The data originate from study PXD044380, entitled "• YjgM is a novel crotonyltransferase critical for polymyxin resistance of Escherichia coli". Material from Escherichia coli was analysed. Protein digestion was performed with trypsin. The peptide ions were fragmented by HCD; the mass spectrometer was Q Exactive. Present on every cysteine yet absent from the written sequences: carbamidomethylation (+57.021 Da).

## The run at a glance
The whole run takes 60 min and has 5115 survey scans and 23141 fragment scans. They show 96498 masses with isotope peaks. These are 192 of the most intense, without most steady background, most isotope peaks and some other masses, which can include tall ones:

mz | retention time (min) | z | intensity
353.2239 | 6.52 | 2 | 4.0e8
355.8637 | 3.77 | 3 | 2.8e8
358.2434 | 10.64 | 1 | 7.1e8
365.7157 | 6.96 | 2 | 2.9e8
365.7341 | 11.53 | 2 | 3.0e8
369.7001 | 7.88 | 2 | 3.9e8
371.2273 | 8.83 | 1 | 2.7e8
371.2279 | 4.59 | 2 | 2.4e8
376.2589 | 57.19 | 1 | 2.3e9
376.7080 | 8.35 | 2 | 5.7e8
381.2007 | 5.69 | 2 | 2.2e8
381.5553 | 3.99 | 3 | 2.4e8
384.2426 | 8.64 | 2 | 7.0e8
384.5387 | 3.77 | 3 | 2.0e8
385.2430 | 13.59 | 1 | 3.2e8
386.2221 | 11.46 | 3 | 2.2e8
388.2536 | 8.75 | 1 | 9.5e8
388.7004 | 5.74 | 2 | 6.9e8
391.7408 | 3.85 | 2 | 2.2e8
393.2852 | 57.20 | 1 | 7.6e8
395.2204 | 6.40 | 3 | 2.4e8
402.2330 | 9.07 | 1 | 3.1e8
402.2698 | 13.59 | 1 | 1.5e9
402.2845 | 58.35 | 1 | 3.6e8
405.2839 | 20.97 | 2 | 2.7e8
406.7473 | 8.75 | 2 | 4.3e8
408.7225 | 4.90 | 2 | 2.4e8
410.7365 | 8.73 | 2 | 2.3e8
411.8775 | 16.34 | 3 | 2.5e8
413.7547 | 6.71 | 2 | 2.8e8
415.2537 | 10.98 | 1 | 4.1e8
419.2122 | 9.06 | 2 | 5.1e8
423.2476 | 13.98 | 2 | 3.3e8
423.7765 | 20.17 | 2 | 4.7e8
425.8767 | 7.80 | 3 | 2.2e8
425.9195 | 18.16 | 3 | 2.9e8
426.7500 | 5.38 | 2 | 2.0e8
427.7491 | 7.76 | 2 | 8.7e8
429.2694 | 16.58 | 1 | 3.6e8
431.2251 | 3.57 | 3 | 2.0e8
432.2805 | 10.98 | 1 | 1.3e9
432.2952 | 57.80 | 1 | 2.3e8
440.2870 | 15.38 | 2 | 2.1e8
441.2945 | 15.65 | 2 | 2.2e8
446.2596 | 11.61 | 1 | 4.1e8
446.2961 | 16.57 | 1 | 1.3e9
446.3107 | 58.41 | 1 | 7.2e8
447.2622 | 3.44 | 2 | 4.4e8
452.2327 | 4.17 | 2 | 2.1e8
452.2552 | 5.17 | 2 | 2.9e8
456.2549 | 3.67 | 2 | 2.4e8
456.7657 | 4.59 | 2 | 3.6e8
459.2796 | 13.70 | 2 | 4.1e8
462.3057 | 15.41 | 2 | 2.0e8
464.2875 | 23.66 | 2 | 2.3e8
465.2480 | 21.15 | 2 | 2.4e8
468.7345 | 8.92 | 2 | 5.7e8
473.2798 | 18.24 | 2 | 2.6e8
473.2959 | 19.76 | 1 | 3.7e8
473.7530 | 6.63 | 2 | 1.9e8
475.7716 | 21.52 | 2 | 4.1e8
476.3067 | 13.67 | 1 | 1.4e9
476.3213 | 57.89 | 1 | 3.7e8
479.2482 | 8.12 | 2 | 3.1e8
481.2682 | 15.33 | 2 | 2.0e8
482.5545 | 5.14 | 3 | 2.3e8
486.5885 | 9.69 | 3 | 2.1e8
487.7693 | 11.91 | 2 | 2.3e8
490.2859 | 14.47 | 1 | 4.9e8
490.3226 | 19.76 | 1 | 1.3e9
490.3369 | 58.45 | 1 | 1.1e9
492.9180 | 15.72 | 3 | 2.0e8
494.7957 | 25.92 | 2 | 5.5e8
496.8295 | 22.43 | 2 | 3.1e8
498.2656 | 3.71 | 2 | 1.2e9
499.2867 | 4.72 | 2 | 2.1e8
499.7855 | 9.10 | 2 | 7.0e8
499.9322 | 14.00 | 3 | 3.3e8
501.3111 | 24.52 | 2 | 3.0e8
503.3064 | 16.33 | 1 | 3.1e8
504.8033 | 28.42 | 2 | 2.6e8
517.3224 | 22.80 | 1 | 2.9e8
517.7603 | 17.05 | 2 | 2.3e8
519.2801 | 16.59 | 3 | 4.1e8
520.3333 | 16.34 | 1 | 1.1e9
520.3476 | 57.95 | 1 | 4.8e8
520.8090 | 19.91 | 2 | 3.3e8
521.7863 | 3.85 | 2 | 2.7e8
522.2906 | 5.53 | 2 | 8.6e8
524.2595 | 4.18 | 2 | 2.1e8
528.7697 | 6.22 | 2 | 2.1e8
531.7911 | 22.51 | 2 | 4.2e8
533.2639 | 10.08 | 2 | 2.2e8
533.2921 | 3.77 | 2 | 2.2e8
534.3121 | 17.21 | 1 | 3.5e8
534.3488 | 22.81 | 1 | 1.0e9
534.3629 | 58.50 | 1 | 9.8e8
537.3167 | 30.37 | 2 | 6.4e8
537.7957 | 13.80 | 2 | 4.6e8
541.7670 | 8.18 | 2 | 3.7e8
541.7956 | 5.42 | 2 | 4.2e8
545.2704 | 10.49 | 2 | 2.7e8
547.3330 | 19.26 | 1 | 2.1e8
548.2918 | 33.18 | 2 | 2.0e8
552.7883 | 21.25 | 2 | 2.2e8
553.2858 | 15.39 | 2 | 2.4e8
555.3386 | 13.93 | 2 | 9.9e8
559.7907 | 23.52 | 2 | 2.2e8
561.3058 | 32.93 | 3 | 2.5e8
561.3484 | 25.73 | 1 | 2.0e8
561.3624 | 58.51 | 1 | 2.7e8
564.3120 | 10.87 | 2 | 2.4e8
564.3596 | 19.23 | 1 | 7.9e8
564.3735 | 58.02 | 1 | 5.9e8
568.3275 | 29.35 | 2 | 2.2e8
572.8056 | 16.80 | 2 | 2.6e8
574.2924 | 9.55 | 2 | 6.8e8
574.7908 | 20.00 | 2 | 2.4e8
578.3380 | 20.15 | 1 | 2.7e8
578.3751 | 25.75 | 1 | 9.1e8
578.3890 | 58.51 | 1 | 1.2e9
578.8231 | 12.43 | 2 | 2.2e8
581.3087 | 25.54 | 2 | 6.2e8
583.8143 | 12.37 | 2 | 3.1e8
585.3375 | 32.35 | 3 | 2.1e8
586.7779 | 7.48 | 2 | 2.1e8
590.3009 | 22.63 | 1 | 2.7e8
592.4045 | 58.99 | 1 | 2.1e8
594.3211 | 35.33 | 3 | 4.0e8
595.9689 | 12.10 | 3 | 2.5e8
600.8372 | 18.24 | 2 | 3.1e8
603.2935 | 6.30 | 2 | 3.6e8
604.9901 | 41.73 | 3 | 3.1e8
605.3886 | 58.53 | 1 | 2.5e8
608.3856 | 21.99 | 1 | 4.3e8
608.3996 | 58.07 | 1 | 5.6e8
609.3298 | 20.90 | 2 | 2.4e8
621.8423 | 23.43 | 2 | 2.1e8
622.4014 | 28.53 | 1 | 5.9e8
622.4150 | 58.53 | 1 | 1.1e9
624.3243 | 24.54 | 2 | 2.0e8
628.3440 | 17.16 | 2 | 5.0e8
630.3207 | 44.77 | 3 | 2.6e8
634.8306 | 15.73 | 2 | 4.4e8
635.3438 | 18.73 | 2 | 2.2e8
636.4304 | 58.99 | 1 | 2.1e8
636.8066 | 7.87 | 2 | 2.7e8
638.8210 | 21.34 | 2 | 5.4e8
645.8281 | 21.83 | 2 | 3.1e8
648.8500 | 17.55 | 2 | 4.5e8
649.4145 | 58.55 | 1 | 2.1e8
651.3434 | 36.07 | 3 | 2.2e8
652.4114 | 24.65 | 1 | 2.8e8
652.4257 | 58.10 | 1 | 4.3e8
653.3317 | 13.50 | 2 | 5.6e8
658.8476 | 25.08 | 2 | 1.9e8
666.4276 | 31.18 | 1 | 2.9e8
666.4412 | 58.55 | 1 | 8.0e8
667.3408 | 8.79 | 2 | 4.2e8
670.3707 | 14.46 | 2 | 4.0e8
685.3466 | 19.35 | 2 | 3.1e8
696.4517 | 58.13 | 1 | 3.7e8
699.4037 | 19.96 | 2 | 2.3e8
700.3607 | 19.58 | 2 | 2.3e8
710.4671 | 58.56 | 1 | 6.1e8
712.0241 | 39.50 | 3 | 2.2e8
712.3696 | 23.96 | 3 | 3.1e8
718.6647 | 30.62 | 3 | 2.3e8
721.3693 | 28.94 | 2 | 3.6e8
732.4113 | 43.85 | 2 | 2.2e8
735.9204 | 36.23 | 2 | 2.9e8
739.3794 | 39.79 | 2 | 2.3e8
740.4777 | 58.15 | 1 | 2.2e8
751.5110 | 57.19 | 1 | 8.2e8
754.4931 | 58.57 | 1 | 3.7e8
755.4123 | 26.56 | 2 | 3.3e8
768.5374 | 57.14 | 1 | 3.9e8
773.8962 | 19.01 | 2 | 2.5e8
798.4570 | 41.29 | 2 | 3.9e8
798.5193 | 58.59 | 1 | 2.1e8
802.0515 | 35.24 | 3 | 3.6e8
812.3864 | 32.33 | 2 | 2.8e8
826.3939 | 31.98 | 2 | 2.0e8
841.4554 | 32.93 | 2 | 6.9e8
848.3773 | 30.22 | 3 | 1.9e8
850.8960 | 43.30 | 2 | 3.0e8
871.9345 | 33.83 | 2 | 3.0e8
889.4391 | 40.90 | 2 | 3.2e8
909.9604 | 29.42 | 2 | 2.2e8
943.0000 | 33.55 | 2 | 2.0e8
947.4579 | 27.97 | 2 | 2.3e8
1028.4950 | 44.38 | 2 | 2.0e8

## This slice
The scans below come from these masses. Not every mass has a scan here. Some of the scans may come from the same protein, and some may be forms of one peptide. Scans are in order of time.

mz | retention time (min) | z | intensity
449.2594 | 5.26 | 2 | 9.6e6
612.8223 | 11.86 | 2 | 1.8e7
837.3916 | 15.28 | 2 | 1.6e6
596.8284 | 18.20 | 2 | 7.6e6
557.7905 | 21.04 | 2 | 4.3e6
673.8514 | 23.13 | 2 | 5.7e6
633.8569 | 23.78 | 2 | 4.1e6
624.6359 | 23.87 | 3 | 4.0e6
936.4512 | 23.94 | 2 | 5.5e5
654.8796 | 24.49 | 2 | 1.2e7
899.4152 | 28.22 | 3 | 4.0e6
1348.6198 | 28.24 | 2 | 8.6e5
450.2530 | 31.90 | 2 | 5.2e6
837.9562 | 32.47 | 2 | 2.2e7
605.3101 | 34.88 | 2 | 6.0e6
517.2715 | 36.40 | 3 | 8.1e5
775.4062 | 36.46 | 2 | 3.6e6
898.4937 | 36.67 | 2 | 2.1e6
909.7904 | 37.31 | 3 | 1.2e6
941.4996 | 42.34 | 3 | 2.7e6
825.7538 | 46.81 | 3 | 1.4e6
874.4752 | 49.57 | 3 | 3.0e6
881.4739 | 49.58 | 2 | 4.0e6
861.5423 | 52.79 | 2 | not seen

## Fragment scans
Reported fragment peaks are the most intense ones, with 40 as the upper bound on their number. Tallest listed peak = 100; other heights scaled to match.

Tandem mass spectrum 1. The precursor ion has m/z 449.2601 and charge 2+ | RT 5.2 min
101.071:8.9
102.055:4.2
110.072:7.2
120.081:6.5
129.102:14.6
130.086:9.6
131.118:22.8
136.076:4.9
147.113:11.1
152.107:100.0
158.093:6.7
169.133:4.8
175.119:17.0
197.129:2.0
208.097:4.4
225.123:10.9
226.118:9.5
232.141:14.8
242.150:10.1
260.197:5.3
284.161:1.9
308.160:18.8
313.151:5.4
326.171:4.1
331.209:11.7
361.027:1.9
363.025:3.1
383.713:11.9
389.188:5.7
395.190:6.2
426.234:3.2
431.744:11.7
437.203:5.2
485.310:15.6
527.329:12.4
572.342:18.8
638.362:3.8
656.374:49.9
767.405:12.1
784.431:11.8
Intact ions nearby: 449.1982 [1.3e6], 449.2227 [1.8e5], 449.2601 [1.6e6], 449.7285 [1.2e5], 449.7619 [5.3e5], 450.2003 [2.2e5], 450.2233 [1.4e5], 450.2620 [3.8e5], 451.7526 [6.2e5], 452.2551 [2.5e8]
Explained peaks: [(175.119, "y1 +R"), (232.141, "y2 +G"), (331.209, "y3 +V"), (527.329, "y4 +K(cr)"), (656.374, "y5 +E"), (784.431, "y6 +Q"), (242.150, "b2 +LQ"), (284.161, "b4²⁺ +EK(cr)"), (158.093, "y1-NH3"), (638.362, "y5-H2O"), (767.405, "y6-NH3"), (383.713, "y6-H2O²⁺"), (225.123, "b2-NH3"), (101.071, "Q immonium"), (102.055, "E immonium")]
Candidates:
1. LQEK(cr)VGR (secure)
Source protein: Ribosomal protein uS12 methylthiotransferase RimO (rimO, P0AEI5)

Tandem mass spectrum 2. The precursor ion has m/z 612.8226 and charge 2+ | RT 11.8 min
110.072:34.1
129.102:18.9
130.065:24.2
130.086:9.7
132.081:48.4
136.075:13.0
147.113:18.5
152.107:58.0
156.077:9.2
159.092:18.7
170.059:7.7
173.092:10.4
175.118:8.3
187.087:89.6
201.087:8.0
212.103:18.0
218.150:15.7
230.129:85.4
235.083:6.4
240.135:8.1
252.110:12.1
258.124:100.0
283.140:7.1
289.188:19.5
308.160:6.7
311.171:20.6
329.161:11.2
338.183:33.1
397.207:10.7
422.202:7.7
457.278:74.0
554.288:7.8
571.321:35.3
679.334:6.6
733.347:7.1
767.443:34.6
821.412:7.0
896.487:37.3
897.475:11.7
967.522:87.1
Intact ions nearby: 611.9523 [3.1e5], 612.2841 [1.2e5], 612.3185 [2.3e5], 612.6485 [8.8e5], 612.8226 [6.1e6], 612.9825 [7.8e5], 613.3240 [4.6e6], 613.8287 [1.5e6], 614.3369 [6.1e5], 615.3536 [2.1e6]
Explained peaks: [(147.113, "y1 +K"), (218.150, "y2 +A"), (289.188, "y3 +A"), (457.278, "y5 +PA"), (571.321, "y6 +N"), (767.443, "y7 +K(cr)"), (896.487, "y8 +E"), (967.522, "y9 +A"), (258.124, "b2 +AW"), (329.161, "b3 +A"), (129.102, "y1-H2O"), (130.086, "y1-NH3"), (230.129, "a2"), (173.092, "int AE-CO"), (201.087, "int AE"), (212.103, "int NP"), (240.135, "int PAA"), (283.140, "int NPA"), (311.171, "int K(cr)N"), (397.207, "int AEK(cr)"), (159.092, "W immonium")]
Candidates:
1. AWAEK(cr)NPAAAK (secure)
Source protein: Glycine betaine/proline betaine-binding periplasmic protein (proX, P0AFM3)

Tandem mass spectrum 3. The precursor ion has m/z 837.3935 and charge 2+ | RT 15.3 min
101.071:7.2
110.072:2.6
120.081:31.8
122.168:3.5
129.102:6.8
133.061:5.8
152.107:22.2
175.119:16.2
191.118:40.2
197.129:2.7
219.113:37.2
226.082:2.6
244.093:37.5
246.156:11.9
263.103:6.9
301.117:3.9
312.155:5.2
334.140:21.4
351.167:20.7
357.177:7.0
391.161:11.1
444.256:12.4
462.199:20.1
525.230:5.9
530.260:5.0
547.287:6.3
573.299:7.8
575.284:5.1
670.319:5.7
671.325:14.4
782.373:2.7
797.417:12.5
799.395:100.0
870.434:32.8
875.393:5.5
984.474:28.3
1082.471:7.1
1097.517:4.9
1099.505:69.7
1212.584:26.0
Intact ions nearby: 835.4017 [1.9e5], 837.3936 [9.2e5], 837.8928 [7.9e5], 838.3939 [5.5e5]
Explained peaks: no assignments
Candidates: no confident match

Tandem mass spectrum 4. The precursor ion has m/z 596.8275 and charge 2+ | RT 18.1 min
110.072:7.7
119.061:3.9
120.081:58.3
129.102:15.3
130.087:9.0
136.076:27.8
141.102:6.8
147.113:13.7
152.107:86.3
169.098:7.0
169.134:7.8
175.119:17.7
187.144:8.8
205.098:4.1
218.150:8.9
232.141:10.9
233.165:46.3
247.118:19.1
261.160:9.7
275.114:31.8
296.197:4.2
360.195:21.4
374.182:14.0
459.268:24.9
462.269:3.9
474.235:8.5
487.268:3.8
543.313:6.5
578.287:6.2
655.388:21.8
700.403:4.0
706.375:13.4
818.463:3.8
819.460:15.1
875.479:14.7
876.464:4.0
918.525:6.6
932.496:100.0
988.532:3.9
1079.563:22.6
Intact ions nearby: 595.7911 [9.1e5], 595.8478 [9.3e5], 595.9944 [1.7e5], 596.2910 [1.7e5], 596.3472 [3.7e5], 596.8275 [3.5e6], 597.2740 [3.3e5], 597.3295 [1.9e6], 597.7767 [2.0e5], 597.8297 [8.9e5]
Explained peaks: [(175.119, "y1 +R"), (232.141, "y2 +G"), (360.195, "y3 +Q"), (459.268, "y4 +V"), (655.388, "y5 +K(cr)"), (875.479, "y7 +GY"), (932.496, "y8 +G"), (1079.563, "y9 +F"), (261.160, "b2 +IF"), (233.165, "a2"), (205.098, "int FG"), (296.197, "int K(cr)V"), (474.235, "int GGYK(cr)"), (120.081, "F immonium"), (136.076, "Y immonium")]
Candidates:
1. IFGGYK(cr)VQGR (probable)
Source protein: 3-methyl-2-oxobutanoate hydroxymethyltransferase (panB, Q8X929)

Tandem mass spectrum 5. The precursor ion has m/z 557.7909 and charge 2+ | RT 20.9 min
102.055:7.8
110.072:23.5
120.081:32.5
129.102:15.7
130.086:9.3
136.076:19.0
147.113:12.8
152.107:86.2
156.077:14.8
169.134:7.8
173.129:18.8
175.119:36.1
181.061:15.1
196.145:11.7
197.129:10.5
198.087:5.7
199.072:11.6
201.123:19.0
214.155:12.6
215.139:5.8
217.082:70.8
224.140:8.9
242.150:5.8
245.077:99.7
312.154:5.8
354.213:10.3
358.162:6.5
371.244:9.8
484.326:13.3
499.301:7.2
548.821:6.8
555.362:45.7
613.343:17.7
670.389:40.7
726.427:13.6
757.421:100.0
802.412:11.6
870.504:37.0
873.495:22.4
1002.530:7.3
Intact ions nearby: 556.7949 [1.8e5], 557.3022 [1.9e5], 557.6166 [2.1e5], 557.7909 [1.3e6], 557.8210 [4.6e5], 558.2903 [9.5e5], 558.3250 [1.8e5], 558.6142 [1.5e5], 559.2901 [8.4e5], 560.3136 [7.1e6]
Explained peaks: [(175.119, "y1 +R"), (371.244, "y2 +K(cr)"), (484.326, "y3 +L"), (555.362, "y4 +A"), (670.389, "y5 +D"), (757.421, "y6 +S"), (870.504, "y7 +L"), (245.077, "b2 +DE"), (358.162, "b3 +L"), (354.213, "y2-NH3"), (217.082, "a2"), (173.129, "int LS-CO"), (201.123, "int LS"), (102.055, "E immonium")]
Candidates:
1. DELSDALK(cr)R (secure)
Source protein: Nus factor SuhB (suhB, P0ADG6)

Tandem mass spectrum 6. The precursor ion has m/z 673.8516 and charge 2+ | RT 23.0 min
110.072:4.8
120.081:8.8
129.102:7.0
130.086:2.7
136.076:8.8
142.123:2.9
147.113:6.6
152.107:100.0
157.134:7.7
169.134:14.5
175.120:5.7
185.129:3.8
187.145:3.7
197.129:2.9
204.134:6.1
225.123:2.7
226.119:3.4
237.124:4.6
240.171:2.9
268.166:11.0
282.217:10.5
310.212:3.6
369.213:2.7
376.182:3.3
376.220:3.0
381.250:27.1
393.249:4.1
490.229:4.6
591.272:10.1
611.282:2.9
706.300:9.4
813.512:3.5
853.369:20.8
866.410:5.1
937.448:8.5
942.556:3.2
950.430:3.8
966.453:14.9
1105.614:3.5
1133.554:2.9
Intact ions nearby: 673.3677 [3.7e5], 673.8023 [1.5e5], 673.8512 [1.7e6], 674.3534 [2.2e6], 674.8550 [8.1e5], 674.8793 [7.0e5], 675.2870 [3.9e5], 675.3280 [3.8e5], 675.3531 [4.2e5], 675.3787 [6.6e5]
Explained peaks: [(147.113, "y1 +K"), (204.134, "y2 +G"), (376.182, "y4 +GD"), (490.229, "y5 +N"), (591.272, "y6 +T"), (706.300, "y7 +D"), (853.369, "y8 +F"), (966.453, "y9 +L"), (185.129, "b2 +IA"), (381.250, "b3 +K(cr)"), (129.102, "y1-H2O"), (130.086, "y1-NH3"), (157.134, "a2"), (120.081, "F immonium")]
Candidates:
1. IAK(cr)LFDTNGDGK (secure)
Source protein: Glycine betaine/proline betaine-binding periplasmic protein (proX, P0AFM3)

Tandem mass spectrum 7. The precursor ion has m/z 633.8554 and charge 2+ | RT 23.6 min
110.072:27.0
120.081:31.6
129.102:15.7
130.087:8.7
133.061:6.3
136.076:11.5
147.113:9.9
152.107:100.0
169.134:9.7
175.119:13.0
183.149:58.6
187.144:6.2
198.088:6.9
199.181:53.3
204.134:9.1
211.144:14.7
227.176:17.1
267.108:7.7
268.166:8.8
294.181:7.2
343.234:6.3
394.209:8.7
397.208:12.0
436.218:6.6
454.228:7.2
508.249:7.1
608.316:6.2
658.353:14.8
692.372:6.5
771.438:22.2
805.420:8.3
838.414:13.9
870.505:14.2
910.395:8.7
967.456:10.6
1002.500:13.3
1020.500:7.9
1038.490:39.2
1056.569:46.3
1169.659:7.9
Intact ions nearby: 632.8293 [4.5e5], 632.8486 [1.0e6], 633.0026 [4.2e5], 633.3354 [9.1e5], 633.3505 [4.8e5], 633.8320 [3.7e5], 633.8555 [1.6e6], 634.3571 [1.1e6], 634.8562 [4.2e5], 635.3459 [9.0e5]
Explained peaks: [(175.119, "y1 +R"), (658.353, "y5"), (771.438, "y6 +L"), (870.505, "y7 +V"), (1056.569, "y9 +GE"), (1169.659, "y10 +I"), (211.144, "b2 +PI"), (268.166, "b3 +G"), (397.208, "b4 +E"), (183.149, "a2")]
Candidates:
1. PIGEVLSEAK(cr)R (probable)
Source protein: Ribosomal protein uS12 methylthiotransferase RimO (rimO, P0AEI5)

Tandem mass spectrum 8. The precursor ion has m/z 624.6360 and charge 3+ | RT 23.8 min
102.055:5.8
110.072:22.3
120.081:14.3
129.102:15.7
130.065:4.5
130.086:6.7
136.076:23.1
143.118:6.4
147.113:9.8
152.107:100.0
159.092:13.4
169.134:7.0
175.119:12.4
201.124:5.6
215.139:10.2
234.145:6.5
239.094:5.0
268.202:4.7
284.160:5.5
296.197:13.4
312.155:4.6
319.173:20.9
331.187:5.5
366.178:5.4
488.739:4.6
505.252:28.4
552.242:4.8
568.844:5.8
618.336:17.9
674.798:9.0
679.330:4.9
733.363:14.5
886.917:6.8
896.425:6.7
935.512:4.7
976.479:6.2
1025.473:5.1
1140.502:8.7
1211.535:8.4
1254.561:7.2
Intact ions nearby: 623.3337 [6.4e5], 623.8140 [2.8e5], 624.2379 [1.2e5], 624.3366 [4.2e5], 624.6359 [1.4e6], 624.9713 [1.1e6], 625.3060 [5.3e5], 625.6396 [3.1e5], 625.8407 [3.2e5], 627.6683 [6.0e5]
Explained peaks: [(175.119, "y1 +R"), (319.173, "y3 +GS"), (505.252, "y4 +W"), (618.336, "y5 +L"), (733.363, "y6 +D"), (896.425, "y7 +Y"), (1025.473, "y8 +E"), (1140.502, "y9 +D"), (1211.535, "y10 +A"), (674.798, "y11²⁺ +H"), (886.917, "y14²⁺ +K(cr)VE"), (296.197, "b2 +VK(cr)"), (331.187, "b5²⁺ +VEH"), (976.479, "b8 +ADE"), (488.739, "b8²⁺"), (1254.561, "b10 +YD"), (268.202, "a2"), (366.178, "int VEH"), (102.055, "E immonium"), (110.072, "H immonium"), (136.076, "Y immonium"), (159.092, "W immonium")]
Candidates:
1. VK(cr)VEHADEYDLWGSR (secure)
Source protein: Ribosomal protein uS12 methylthiotransferase RimO (rimO, P0AEI5)

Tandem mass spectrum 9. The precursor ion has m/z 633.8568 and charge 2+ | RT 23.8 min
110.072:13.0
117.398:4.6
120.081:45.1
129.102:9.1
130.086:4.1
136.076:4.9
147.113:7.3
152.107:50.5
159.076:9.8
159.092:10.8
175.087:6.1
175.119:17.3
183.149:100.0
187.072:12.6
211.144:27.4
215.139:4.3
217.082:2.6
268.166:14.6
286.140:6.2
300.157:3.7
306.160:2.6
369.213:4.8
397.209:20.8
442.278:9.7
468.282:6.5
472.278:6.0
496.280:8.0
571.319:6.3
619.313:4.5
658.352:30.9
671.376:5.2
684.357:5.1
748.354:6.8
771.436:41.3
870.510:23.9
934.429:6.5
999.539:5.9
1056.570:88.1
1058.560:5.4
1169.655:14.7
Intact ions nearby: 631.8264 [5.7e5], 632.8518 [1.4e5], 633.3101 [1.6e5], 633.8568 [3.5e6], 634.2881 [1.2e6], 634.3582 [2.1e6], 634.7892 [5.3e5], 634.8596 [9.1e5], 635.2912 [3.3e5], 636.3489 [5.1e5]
Same precursor as scan 7 and at about the same time. The peaks in common include scan 7's b3, b4, y1, y5, y6, y7, y9 and y10.
Explained peaks: [(175.119, "y1 +R"), (442.278, "y3 +AK(cr)"), (571.319, "y4 +E"), (658.352, "y5 +S"), (771.436, "y6 +L"), (870.510, "y7 +V"), (999.539, "y8 +E"), (1056.570, "y9 +G"), (1169.655, "y10 +I"), (211.144, "b2 +PI"), (268.166, "b3 +G"), (397.209, "b4 +E"), (496.280, "b5 +V"), (183.149, "a2"), (369.213, "a4"), (468.282, "a5"), (159.076, "int GE-CO"), (187.072, "int GE"), (217.082, "int SE"), (286.140, "int GEV"), (300.157, "int IGE")]
Candidates:
1. PIGEVLSEAK(cr)R (probable)
Source protein: Ribosomal protein uS12 methylthiotransferase RimO (rimO, P0AEI5)

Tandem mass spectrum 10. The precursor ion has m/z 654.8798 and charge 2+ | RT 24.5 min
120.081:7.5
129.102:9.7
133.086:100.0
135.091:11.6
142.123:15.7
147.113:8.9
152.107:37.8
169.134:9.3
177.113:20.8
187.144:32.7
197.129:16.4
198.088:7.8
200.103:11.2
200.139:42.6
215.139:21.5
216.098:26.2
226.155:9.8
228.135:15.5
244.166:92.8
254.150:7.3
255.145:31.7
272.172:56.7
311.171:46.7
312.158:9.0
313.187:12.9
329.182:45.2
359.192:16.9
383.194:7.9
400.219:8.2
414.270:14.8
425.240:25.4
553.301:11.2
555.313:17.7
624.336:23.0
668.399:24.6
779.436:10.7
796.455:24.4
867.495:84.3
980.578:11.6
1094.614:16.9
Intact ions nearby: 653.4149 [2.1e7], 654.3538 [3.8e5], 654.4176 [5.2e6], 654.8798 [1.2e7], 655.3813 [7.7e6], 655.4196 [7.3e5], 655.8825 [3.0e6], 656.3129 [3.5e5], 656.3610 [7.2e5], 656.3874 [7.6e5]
Explained peaks: [(147.113, "y1 +K"), (244.166, "y2 +P"), (359.192, "y3 +D"), (555.313, "y4 +K(cr)"), (668.399, "y5 +L"), (796.455, "y6 +Q"), (867.495, "y7 +A"), (980.578, "y8 +I"), (1094.614, "y9 +N"), (215.139, "b2 +IT"), (329.182, "b3 +N"), (129.102, "y1-H2O"), (226.155, "y2-H2O"), (779.436, "y6-NH3"), (197.129, "b2-H2O"), (311.171, "b3-H2O"), (312.158, "b3-NH3"), (425.240, "b4-NH3"), (624.336, "b6-NH3"), (187.144, "a2"), (198.088, "int TN-H2O"), (200.103, "int AQ"), (200.139, "int NI-CO"), (216.098, "int TN"), (228.135, "int NI"), (313.187, "int IAQ"), (400.219, "int TNIA"), (553.301, "int QLK(cr)D")]
Candidates:
1. ITNIAQLK(cr)DPK (secure)
Source protein: Glycine betaine/proline betaine-binding periplasmic protein (proX, P0AFM3)

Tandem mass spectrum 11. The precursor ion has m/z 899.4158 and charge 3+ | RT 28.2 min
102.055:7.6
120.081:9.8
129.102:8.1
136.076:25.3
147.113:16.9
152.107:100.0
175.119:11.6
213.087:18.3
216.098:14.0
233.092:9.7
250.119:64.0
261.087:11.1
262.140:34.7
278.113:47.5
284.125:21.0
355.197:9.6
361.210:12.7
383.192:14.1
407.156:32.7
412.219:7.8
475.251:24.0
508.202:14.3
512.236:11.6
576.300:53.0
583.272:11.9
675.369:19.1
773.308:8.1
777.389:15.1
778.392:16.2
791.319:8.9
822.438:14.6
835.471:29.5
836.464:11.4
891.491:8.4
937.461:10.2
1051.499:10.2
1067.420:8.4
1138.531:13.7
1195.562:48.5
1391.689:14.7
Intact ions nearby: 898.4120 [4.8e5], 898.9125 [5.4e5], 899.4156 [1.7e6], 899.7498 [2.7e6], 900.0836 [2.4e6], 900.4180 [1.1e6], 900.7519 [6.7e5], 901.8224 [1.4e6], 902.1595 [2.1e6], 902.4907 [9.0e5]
Explained peaks: [(147.113, "y1 +K"), (262.140, "y2 +D"), (361.210, "y3 +V"), (475.251, "y4 +N"), (576.300, "y5 +T"), (675.369, "y6 +V"), (822.438, "y7 +F"), (937.461, "y8 +D"), (1051.499, "y9 +N"), (1138.531, "y10 +S"), (1195.562, "y11 +G"), (1391.689, "y12 +K(cr)"), (278.113, "b2 +NY"), (407.156, "b3 +E"), (508.202, "b4 +T"), (791.319, "b7 +PDA"), (129.102, "y1-H2O"), (261.087, "b2-NH3"), (773.308, "b7-H2O"), (250.119, "a2"), (213.087, "int PD"), (216.098, "int SQ"), (284.125, "int PDA"), (383.192, "int PDAV"), (412.219, "int SQK(cr)"), (512.236, "int PDAVE"), (583.272, "int PDAVEA"), (102.055, "E immonium"), (120.081, "F immonium"), (136.076, "Y immonium")]
Candidates:
1. NYETPDAVEASQK(cr)GSNDFVTNVDK (secure)
Source protein: Nus factor SuhB (suhB, P0ADG6)

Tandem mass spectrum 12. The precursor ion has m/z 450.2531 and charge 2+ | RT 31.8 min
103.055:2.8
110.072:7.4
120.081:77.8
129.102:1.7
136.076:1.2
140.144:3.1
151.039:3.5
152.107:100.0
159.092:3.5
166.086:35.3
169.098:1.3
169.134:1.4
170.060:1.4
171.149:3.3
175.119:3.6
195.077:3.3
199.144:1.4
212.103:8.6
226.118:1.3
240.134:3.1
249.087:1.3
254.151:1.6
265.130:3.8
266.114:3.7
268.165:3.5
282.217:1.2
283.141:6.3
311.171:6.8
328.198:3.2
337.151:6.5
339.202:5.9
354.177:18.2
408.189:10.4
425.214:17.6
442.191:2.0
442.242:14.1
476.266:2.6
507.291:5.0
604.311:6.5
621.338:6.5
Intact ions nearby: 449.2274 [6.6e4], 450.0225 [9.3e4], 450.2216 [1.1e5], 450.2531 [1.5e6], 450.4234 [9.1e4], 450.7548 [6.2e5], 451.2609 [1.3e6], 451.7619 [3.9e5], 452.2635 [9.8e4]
Explained peaks: [(166.086, "y1 +F"), (212.103, "b2 +NP"), (283.141, "b3 +A"), (354.177, "b4 +A"), (425.214, "b5 +A"), (621.338, "b6 +K(cr)"), (311.171, "b6²⁺"), (195.077, "b2-NH3"), (265.130, "b3-H2O"), (266.114, "b3-NH3"), (337.151, "b4-NH3"), (408.189, "b5-NH3"), (604.311, "b6-NH3"), (169.098, "int PA"), (240.134, "int PAA"), (268.165, "int AK(cr)"), (339.202, "int AAK(cr)"), (507.291, "int PAAAK(cr)"), (120.081, "F immonium")]
Candidates:
1. NPAAAK(cr)LF (probable)
Source protein: Glycine betaine/proline betaine-binding periplasmic protein (proX, P0AFM3)

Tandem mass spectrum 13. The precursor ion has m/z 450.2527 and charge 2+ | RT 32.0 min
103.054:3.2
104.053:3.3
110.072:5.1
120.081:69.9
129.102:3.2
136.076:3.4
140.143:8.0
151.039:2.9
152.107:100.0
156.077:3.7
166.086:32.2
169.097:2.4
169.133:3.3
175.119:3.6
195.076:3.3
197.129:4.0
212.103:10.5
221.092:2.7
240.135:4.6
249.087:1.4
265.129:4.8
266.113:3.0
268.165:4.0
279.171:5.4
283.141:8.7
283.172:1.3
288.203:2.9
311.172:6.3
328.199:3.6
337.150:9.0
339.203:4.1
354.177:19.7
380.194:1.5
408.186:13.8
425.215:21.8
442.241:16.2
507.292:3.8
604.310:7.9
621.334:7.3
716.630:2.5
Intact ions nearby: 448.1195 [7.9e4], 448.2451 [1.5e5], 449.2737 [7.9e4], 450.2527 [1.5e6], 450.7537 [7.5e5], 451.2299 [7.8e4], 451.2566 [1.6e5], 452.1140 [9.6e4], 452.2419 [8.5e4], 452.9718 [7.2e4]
The same precursor as scan 12 and at about the same time. Recurring here: that scan's b2, b3, b4, b5, b6, b6²⁺ and y1.
Explained peaks: [(166.086, "y1 +F"), (279.171, "y2 +L"), (212.103, "b2 +NP"), (283.141, "b3 +A"), (354.177, "b4 +A"), (425.215, "b5 +A"), (621.334, "b6 +K(cr)"), (311.172, "b6²⁺"), (195.076, "b2-NH3"), (265.129, "b3-H2O"), (266.113, "b3-NH3"), (337.150, "b4-NH3"), (408.186, "b5-NH3"), (604.310, "b6-NH3"), (169.097, "int PA"), (240.135, "int PAA"), (268.165, "int AK(cr)"), (339.203, "int AAK(cr)"), (507.292, "int PAAAK(cr)"), (120.081, "F immonium")]
Candidates:
1. NPAAAK(cr)LF (probable)
Source protein: Glycine betaine/proline betaine-binding periplasmic protein (proX, P0AFM3)

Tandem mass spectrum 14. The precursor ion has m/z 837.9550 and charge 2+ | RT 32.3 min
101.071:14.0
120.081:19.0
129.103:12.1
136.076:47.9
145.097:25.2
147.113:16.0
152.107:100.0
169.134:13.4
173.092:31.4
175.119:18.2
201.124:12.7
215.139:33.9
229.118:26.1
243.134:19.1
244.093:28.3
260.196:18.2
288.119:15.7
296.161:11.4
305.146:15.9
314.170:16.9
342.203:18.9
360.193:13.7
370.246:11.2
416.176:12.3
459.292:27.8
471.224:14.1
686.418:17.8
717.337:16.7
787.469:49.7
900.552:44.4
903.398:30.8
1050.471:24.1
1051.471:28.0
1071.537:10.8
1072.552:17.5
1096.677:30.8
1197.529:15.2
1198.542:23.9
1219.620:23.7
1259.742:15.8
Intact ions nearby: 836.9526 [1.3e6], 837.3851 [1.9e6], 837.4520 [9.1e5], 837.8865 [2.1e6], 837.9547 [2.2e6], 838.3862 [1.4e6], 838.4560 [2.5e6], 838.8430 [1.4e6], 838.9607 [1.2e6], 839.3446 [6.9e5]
Explained peaks: [(147.113, "y1 +K"), (260.196, "y2 +L"), (459.292, "y4 +AQ"), (686.418, "y6 +NI"), (787.469, "y7 +T"), (900.552, "y8 +I"), (1096.677, "y9 +K(cr)"), (1259.742, "y10 +Y"), (173.092, "b2 +TA"), (288.119, "b3 +D"), (416.176, "b4 +Q"), (129.103, "y1-H2O"), (370.246, "y3-H2O"), (145.097, "a2"), (101.071, "Q immonium"), (136.076, "Y immonium")]
Candidates:
1. TADQYK(cr)ITNIAQLK (secure)
Source protein: Glycine betaine/proline betaine-binding periplasmic protein (proX, P0AFM3)

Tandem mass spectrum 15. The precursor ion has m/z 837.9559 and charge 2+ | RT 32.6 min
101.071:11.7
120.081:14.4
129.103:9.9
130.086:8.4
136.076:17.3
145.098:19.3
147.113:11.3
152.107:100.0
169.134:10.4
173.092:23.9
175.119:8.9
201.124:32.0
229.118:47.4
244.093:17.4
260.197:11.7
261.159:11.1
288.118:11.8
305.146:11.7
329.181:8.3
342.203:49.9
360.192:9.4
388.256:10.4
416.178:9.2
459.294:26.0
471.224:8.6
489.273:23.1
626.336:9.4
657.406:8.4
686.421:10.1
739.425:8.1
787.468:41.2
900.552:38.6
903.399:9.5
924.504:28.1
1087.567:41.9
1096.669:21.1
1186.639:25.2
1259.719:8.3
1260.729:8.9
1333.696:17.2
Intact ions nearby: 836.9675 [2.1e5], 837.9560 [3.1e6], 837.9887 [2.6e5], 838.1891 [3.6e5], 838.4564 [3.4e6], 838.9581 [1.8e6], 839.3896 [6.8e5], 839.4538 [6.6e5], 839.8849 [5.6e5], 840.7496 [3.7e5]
The same precursor as scan 14 and at about the same time. Shared peaks include scan 14's b4, y1, y2, y4, y6, y7, y8 and y9.
Explained peaks: [(147.113, "y1 +K"), (260.197, "y2 +L"), (388.256, "y3 +Q"), (459.294, "y4 +A"), (686.421, "y6 +NI"), (787.468, "y7 +T"), (900.552, "y8 +I"), (1096.669, "y9 +K(cr)"), (173.092, "b2 +TA"), (288.118, "b3 +D"), (416.178, "b4 +Q"), (129.103, "y1-H2O"), (130.086, "y1-NH3"), (145.098, "a2"), (329.181, "int ITN"), (101.071, "Q immonium"), (136.076, "Y immonium")]
Candidates:
1. TADQYK(cr)ITNIAQLK (secure)
Source protein: Glycine betaine/proline betaine-binding periplasmic protein (proX, P0AFM3)

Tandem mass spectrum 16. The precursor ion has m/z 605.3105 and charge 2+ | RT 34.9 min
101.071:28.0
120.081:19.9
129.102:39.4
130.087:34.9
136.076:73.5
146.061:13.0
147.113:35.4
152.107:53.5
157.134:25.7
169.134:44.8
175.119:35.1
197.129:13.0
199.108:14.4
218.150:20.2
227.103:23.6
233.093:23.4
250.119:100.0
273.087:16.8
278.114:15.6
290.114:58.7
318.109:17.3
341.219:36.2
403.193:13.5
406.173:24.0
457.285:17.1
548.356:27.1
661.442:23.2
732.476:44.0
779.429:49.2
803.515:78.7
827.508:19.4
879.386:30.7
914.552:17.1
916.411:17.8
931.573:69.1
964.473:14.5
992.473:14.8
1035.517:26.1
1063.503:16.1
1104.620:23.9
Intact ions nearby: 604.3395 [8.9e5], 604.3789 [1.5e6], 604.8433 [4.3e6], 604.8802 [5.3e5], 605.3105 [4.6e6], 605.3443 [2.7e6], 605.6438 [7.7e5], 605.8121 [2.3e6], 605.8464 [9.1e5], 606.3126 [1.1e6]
Explained peaks: no assignments
Candidates: unidentified

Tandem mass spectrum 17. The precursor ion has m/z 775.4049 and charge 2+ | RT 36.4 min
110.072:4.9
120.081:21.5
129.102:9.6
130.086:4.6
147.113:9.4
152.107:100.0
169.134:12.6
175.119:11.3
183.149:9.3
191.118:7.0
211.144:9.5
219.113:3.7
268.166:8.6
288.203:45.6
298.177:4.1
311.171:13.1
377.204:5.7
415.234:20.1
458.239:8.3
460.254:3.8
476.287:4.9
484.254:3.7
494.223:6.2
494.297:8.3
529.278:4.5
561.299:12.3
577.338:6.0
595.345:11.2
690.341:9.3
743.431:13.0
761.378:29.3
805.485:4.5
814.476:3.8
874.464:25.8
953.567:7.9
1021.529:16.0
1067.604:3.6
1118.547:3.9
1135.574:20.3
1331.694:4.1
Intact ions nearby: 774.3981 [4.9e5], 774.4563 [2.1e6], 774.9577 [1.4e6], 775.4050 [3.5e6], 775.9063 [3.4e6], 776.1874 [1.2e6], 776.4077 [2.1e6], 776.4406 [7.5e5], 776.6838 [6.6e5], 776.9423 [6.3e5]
Explained peaks: [(175.119, "y1 +R"), (288.203, "y2 +I"), (460.254, "y4 +GD"), (561.299, "y5 +T"), (690.341, "y6 +E"), (761.378, "y7 +A"), (874.464, "y8 +L"), (1021.529, "y9 +F"), (1135.574, "y10 +N"), (1331.694, "y11 +K(cr)"), (219.113, "b2 +FA"), (415.234, "b3 +K(cr)"), (529.278, "b4 +N"), (1118.547, "y10-NH3"), (191.118, "a2"), (268.166, "int AK(cr)"), (311.171, "int K(cr)N"), (458.239, "int K(cr)NF"), (120.081, "F immonium")]
Candidates:
1. FAK(cr)NFLAETGDIR (secure)
Source protein: 3-methyl-2-oxobutanoate hydroxymethyltransferase (panB, Q8X929)

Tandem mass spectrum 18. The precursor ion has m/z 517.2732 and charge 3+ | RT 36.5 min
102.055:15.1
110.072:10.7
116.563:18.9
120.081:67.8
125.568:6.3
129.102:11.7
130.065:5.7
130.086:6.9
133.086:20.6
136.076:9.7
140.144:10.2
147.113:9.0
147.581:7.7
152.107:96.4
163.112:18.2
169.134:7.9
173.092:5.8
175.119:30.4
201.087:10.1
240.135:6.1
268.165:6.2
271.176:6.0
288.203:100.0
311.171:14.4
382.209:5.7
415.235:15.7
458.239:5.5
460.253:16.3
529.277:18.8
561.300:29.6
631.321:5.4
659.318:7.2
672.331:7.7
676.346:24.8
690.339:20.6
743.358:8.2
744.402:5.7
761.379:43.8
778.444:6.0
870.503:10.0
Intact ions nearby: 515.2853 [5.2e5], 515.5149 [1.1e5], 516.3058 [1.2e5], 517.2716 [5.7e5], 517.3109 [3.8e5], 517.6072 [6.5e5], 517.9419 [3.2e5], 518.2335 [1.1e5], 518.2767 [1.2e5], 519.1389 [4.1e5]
The same neutral mass as scan 17, at another charge and at about the same time. The peaks in common include that scan's b3, b4, y1, y2, y4, y5, y6 and y7.
Explained peaks: [(175.119, "y1 +R"), (288.203, "y2 +I"), (460.253, "y4 +GD"), (561.300, "y5 +T"), (690.339, "y6 +E"), (761.379, "y7 +A"), (415.235, "b3 +FAK(cr)"), (529.277, "b4 +N"), (676.346, "b5 +F"), (271.176, "y2-NH3"), (672.331, "y6-H2O"), (659.318, "b5-NH3"), (173.092, "int AE-CO"), (201.087, "int AE"), (268.165, "int AK(cr)"), (311.171, "int K(cr)N"), (382.209, "int AK(cr)N"), (458.239, "int K(cr)NF"), (102.055, "E immonium"), (120.081, "F immonium")]
Candidates:
1. FAK(cr)NFLAETGDIR (secure)
Source protein: 3-methyl-2-oxobutanoate hydroxymethyltransferase (panB, Q8X929)

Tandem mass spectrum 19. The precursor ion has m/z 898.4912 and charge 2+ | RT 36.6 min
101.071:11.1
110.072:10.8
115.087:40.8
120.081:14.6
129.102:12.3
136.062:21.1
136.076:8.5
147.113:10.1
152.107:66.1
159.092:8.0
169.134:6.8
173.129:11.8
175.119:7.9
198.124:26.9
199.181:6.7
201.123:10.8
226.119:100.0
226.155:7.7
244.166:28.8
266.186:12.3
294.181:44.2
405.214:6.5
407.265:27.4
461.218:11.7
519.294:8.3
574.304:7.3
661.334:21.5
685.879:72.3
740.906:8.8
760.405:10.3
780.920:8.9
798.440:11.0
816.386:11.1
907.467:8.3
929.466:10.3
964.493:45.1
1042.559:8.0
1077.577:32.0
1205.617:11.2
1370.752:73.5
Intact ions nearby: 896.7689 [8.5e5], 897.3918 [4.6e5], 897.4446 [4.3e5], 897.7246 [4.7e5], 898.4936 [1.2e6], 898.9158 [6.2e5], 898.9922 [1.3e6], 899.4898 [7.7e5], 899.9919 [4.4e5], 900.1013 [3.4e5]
Explained peaks: [(147.113, "y1 +K"), (244.166, "y2 +P"), (461.218, "y4 +GC"), (574.304, "y5 +L"), (661.334, "y6 +S"), (760.405, "y7 +V"), (907.467, "y8 +F"), (964.493, "y9 +G"), (1077.577, "y10 +I"), (1370.752, "y12 +PK(cr)"), (685.879, "y12²⁺"), (798.440, "y14²⁺ +PQ"), (201.123, "b2 +VT"), (129.102, "y1-H2O"), (226.155, "y2-H2O"), (740.906, "y13-H2O²⁺"), (173.129, "a2"), (198.124, "int PQ-CO"), (226.119, "int PQ"), (266.186, "int PK(cr)-CO"), (294.181, "int PK(cr)"), (407.265, "int PK(cr)I"), (519.294, "int PQPK(cr)"), (101.071, "Q immonium"), (120.081, "F immonium")]
Candidates:
1. VTPQPK(cr)IGFVSLGCPK (secure)
Source protein: Ribosomal protein uS12 methylthiotransferase RimO (rimO, P0AEI5)

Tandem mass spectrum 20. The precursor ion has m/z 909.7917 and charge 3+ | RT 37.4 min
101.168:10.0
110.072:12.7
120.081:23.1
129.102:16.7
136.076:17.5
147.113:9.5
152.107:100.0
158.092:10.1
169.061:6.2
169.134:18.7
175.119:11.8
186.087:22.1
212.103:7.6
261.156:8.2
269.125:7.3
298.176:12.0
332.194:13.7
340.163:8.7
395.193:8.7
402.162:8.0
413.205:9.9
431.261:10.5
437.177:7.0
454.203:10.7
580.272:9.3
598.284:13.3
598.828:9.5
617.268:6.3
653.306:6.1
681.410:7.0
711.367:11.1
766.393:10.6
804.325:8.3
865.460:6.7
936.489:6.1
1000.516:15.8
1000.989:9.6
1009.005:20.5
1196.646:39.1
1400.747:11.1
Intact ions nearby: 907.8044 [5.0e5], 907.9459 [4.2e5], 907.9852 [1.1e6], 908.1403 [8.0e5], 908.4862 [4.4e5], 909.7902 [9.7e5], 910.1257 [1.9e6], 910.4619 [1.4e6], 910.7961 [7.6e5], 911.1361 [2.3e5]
Explained peaks: [(147.113, "y1 +K"), (261.156, "y2 +N"), (332.194, "y3 +A"), (431.261, "y4 +V"), (681.410, "y6 +HI"), (1000.516, "y9 +STM"), (1196.646, "y11 +PV"), (598.828, "y11²⁺"), (1400.747, "y13 +GF"), (1009.005, "y19²⁺"), (186.087, "b2 +NA"), (402.162, "b4 +DT"), (598.284, "b5 +K(cr)"), (711.367, "b6 +L"), (129.102, "y1-H2O"), (169.061, "b2-NH3"), (580.272, "b5-H2O"), (158.092, "a2"), (212.103, "int PN"), (269.125, "int PNG"), (298.176, "int TK(cr)"), (340.163, "int PNGA"), (395.193, "int DTK(cr)-H2O"), (413.205, "int DTK(cr)"), (454.203, "int PNGAN"), (617.268, "int PNGANY"), (653.306, "int PVSTMH"), (110.072, "H immonium"), (120.081, "F immonium"), (136.076, "Y immonium")]
Candidates:
1. NADTK(cr)LPNGANYGFPVSTMHIVANK (secure)
Source protein: Glycine betaine/proline betaine-binding periplasmic protein (proX, P0AFM3)

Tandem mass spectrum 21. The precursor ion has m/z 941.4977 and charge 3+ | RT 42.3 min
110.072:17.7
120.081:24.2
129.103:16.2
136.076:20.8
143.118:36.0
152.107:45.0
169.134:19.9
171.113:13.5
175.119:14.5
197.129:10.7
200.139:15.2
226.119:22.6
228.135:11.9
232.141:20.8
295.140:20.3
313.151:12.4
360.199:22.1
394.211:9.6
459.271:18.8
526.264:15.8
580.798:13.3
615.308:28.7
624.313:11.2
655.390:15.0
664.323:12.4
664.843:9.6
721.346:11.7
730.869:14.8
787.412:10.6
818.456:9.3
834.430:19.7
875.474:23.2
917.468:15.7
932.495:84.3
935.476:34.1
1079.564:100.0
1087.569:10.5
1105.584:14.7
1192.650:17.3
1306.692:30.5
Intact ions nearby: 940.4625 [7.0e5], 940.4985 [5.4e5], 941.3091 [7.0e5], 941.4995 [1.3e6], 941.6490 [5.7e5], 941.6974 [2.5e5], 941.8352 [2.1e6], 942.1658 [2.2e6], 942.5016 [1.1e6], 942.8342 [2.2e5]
Relative to scan 4, this peptide measures about 1629.83 Da heavier. Shared peaks include that scan's y1, y2, y3, y4, y5, y7, y8 and y9.
Explained peaks: [(175.119, "y1 +R"), (232.141, "y2 +G"), (360.199, "y3 +Q"), (459.271, "y4 +V"), (655.390, "y5 +K(cr)"), (818.456, "y6 +Y"), (875.474, "y7 +G"), (932.495, "y8 +G"), (1079.564, "y9 +F"), (1192.650, "y10 +I"), (1306.692, "y11 +N"), (171.113, "b2 +AV"), (721.346, "b7"), (834.430, "b8 +L"), (1105.584, "b11 +GLT"), (1087.569, "b11-H2O"), (143.118, "a2"), (169.134, "int VP-CO"), (197.129, "int VP"), (200.139, "int NI-CO"), (226.119, "int PQ"), (228.135, "int NI"), (295.140, "int PQS-H2O"), (313.151, "int PQS"), (526.264, "int PQSVN"), (664.323, "int PVCGHL"), (110.072, "H immonium"), (120.081, "F immonium"), (136.076, "Y immonium")]
Candidates:
1. AVPVCGHLGLTPQSVNIFGGYK(cr)VQGR (secure)
Source protein: 3-methyl-2-oxobutanoate hydroxymethyltransferase (panB, Q8X929)

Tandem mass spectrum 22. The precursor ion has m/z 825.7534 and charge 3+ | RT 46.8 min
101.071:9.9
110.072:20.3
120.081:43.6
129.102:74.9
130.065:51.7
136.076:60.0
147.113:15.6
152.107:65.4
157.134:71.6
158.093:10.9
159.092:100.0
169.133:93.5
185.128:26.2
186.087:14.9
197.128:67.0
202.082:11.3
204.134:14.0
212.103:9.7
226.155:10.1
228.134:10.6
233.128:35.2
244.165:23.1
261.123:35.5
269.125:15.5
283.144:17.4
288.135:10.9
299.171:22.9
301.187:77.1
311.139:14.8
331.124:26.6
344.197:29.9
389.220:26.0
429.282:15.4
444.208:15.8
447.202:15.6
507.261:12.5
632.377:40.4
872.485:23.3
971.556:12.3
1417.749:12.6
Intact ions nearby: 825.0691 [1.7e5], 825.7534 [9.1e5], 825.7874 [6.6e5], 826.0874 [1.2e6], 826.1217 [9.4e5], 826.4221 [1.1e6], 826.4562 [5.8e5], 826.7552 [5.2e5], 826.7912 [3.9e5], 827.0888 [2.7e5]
Explained peaks: [(147.113, "y1 +K"), (204.134, "y2 +G"), (301.187, "y3 +P"), (429.282, "y4 +K"), (872.485, "y8"), (971.556, "y9 +V"), (1417.749, "y12 +PYW"), (197.128, "b2 +PV"), (344.197, "b3 +F"), (507.261, "b4 +Y"), (129.102, "y1-H2O"), (169.133, "a2"), (202.082, "int SN"), (226.155, "int KP"), (233.128, "int PY-CO"), (261.123, "int PY"), (283.144, "int FY-CO"), (288.135, "int TW"), (311.139, "int FY"), (331.124, "int SNE"), (444.208, "int SNEL"), (447.202, "int PYW"), (120.081, "F immonium"), (136.076, "Y immonium"), (159.092, "W immonium")]
Candidates:
1. PVFYYTWTPYWVSNELKPGK (secure)
Source protein: Glycine betaine/proline betaine-binding periplasmic protein (proX, P0AFM3)

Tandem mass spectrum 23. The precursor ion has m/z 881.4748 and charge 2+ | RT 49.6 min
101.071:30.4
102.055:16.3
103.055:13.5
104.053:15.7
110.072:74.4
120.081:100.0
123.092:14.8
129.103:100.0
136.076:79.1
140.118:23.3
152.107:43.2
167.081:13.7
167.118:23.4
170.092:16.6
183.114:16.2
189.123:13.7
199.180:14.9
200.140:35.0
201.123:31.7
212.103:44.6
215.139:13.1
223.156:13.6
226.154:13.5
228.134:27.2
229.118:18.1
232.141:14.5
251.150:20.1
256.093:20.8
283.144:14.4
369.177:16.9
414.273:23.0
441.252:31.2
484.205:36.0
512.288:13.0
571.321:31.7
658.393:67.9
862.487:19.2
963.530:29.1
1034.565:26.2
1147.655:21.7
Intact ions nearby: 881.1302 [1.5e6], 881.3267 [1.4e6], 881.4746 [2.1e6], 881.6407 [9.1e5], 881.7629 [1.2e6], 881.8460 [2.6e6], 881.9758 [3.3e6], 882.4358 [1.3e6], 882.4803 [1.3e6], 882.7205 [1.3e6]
Explained peaks: [(414.273, "y3 +K(cr)AK"), (658.393, "y5 +PF"), (862.487, "y7 +GF"), (963.530, "y8 +T"), (1034.565, "y9 +A"), (1147.655, "y10 +L"), (229.118, "b2 +DL"), (129.103, "y1-H2O"), (200.140, "y2-H2O"), (484.205, "b5-H2O"), (201.123, "a2"), (441.252, "int PFK(cr)"), (512.288, "int PFK(cr)A"), (120.081, "F immonium")]
Candidates:
1. DLDGTILATGFPFK(cr)AK (uncertain)
2. DLDGTILATGFPFKAK(cr) (outside chance)
Source protein: Nus factor SuhB (suhB, P0ADG6)

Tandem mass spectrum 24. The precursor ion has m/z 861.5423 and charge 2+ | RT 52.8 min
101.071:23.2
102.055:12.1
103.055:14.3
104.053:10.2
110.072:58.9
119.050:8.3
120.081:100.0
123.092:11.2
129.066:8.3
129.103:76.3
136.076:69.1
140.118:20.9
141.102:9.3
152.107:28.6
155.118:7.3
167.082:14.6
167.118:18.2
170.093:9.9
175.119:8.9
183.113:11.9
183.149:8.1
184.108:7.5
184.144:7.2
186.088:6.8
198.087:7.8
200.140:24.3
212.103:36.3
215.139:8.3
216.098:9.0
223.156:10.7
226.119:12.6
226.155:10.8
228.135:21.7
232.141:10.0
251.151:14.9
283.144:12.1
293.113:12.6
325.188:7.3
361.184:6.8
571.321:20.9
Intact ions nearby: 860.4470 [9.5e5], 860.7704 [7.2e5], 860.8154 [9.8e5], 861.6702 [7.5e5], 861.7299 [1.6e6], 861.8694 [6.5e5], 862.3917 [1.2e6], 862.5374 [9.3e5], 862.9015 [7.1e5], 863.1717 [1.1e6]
Explained peaks: no assignments
Candidates: unknown

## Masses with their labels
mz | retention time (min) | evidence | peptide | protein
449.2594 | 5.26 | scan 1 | LQEK(cr)VGR | rimO
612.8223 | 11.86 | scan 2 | AWAEK(cr)NPAAAK | proX
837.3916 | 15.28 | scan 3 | unknown | -
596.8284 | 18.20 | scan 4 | IFGGYK(cr)VQGR | panB
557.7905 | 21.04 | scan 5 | DELSDALK(cr)R | suhB
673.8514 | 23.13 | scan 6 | IAK(cr)LFDTNGDGK | proX
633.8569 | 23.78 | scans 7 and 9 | PIGEVLSEAK(cr)R | rimO
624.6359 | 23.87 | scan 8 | VK(cr)VEHADEYDLWGSR | rimO
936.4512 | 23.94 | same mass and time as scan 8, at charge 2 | VK(cr)VEHADEYDLWGSR | rimO
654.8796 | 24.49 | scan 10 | ITNIAQLK(cr)DPK | proX
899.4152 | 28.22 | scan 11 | NYETPDAVEASQK(cr)GSNDFVTNVDK | suhB
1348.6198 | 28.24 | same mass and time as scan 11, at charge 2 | NYETPDAVEASQK(cr)GSNDFVTNVDK | suhB
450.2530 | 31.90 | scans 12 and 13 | NPAAAK(cr)LF | proX
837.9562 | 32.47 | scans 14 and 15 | TADQYK(cr)ITNIAQLK | proX
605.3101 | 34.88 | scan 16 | unknown | -
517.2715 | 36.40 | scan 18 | FAK(cr)NFLAETGDIR | panB
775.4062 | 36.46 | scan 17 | FAK(cr)NFLAETGDIR | panB
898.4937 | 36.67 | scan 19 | VTPQPK(cr)IGFVSLGCPK | rimO
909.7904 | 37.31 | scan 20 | NADTK(cr)LPNGANYGFPVSTMHIVANK | proX
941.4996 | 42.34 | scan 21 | AVPVCGHLGLTPQSVNIFGGYK(cr)VQGR | panB
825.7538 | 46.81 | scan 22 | PVFYYTWTPYWVSNELKPGK | proX
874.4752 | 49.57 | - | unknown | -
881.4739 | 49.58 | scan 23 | DLDGTILATGFPFK(cr)AK (site uncertain) | suhB
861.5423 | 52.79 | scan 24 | unknown | -

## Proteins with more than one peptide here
- Scans 1, 7, 8, 9 and 19: 4 peptides of Ribosomal protein uS12 methylthiotransferase RimO (rimO, P0AEI5). These scans cover residues 4-19, 170-180, 375-381 and 426-440 of its 441 residues.
- Scans 2, 6, 10, 12, 13, 14, 15, 20 and 22: 7 peptides of Glycine betaine/proline betaine-binding periplasmic protein (proX, P0AFM3). These scans cover residues 123-151, 203-222 and 239-276 of its 330 residues.
- Scans 4, 17, 18 and 21: 3 peptides of 3-methyl-2-oxobutanoate hydroxymethyltransferase (panB, Q8X929). These scans cover residues 130-155 and 229-241 of its 264 residues.
- Scans 5, 11 and 23: 3 peptides of Nus factor SuhB (suhB, P0ADG6). These scans cover residues 22-45, 147-162 and 259-267 of its 267 residues.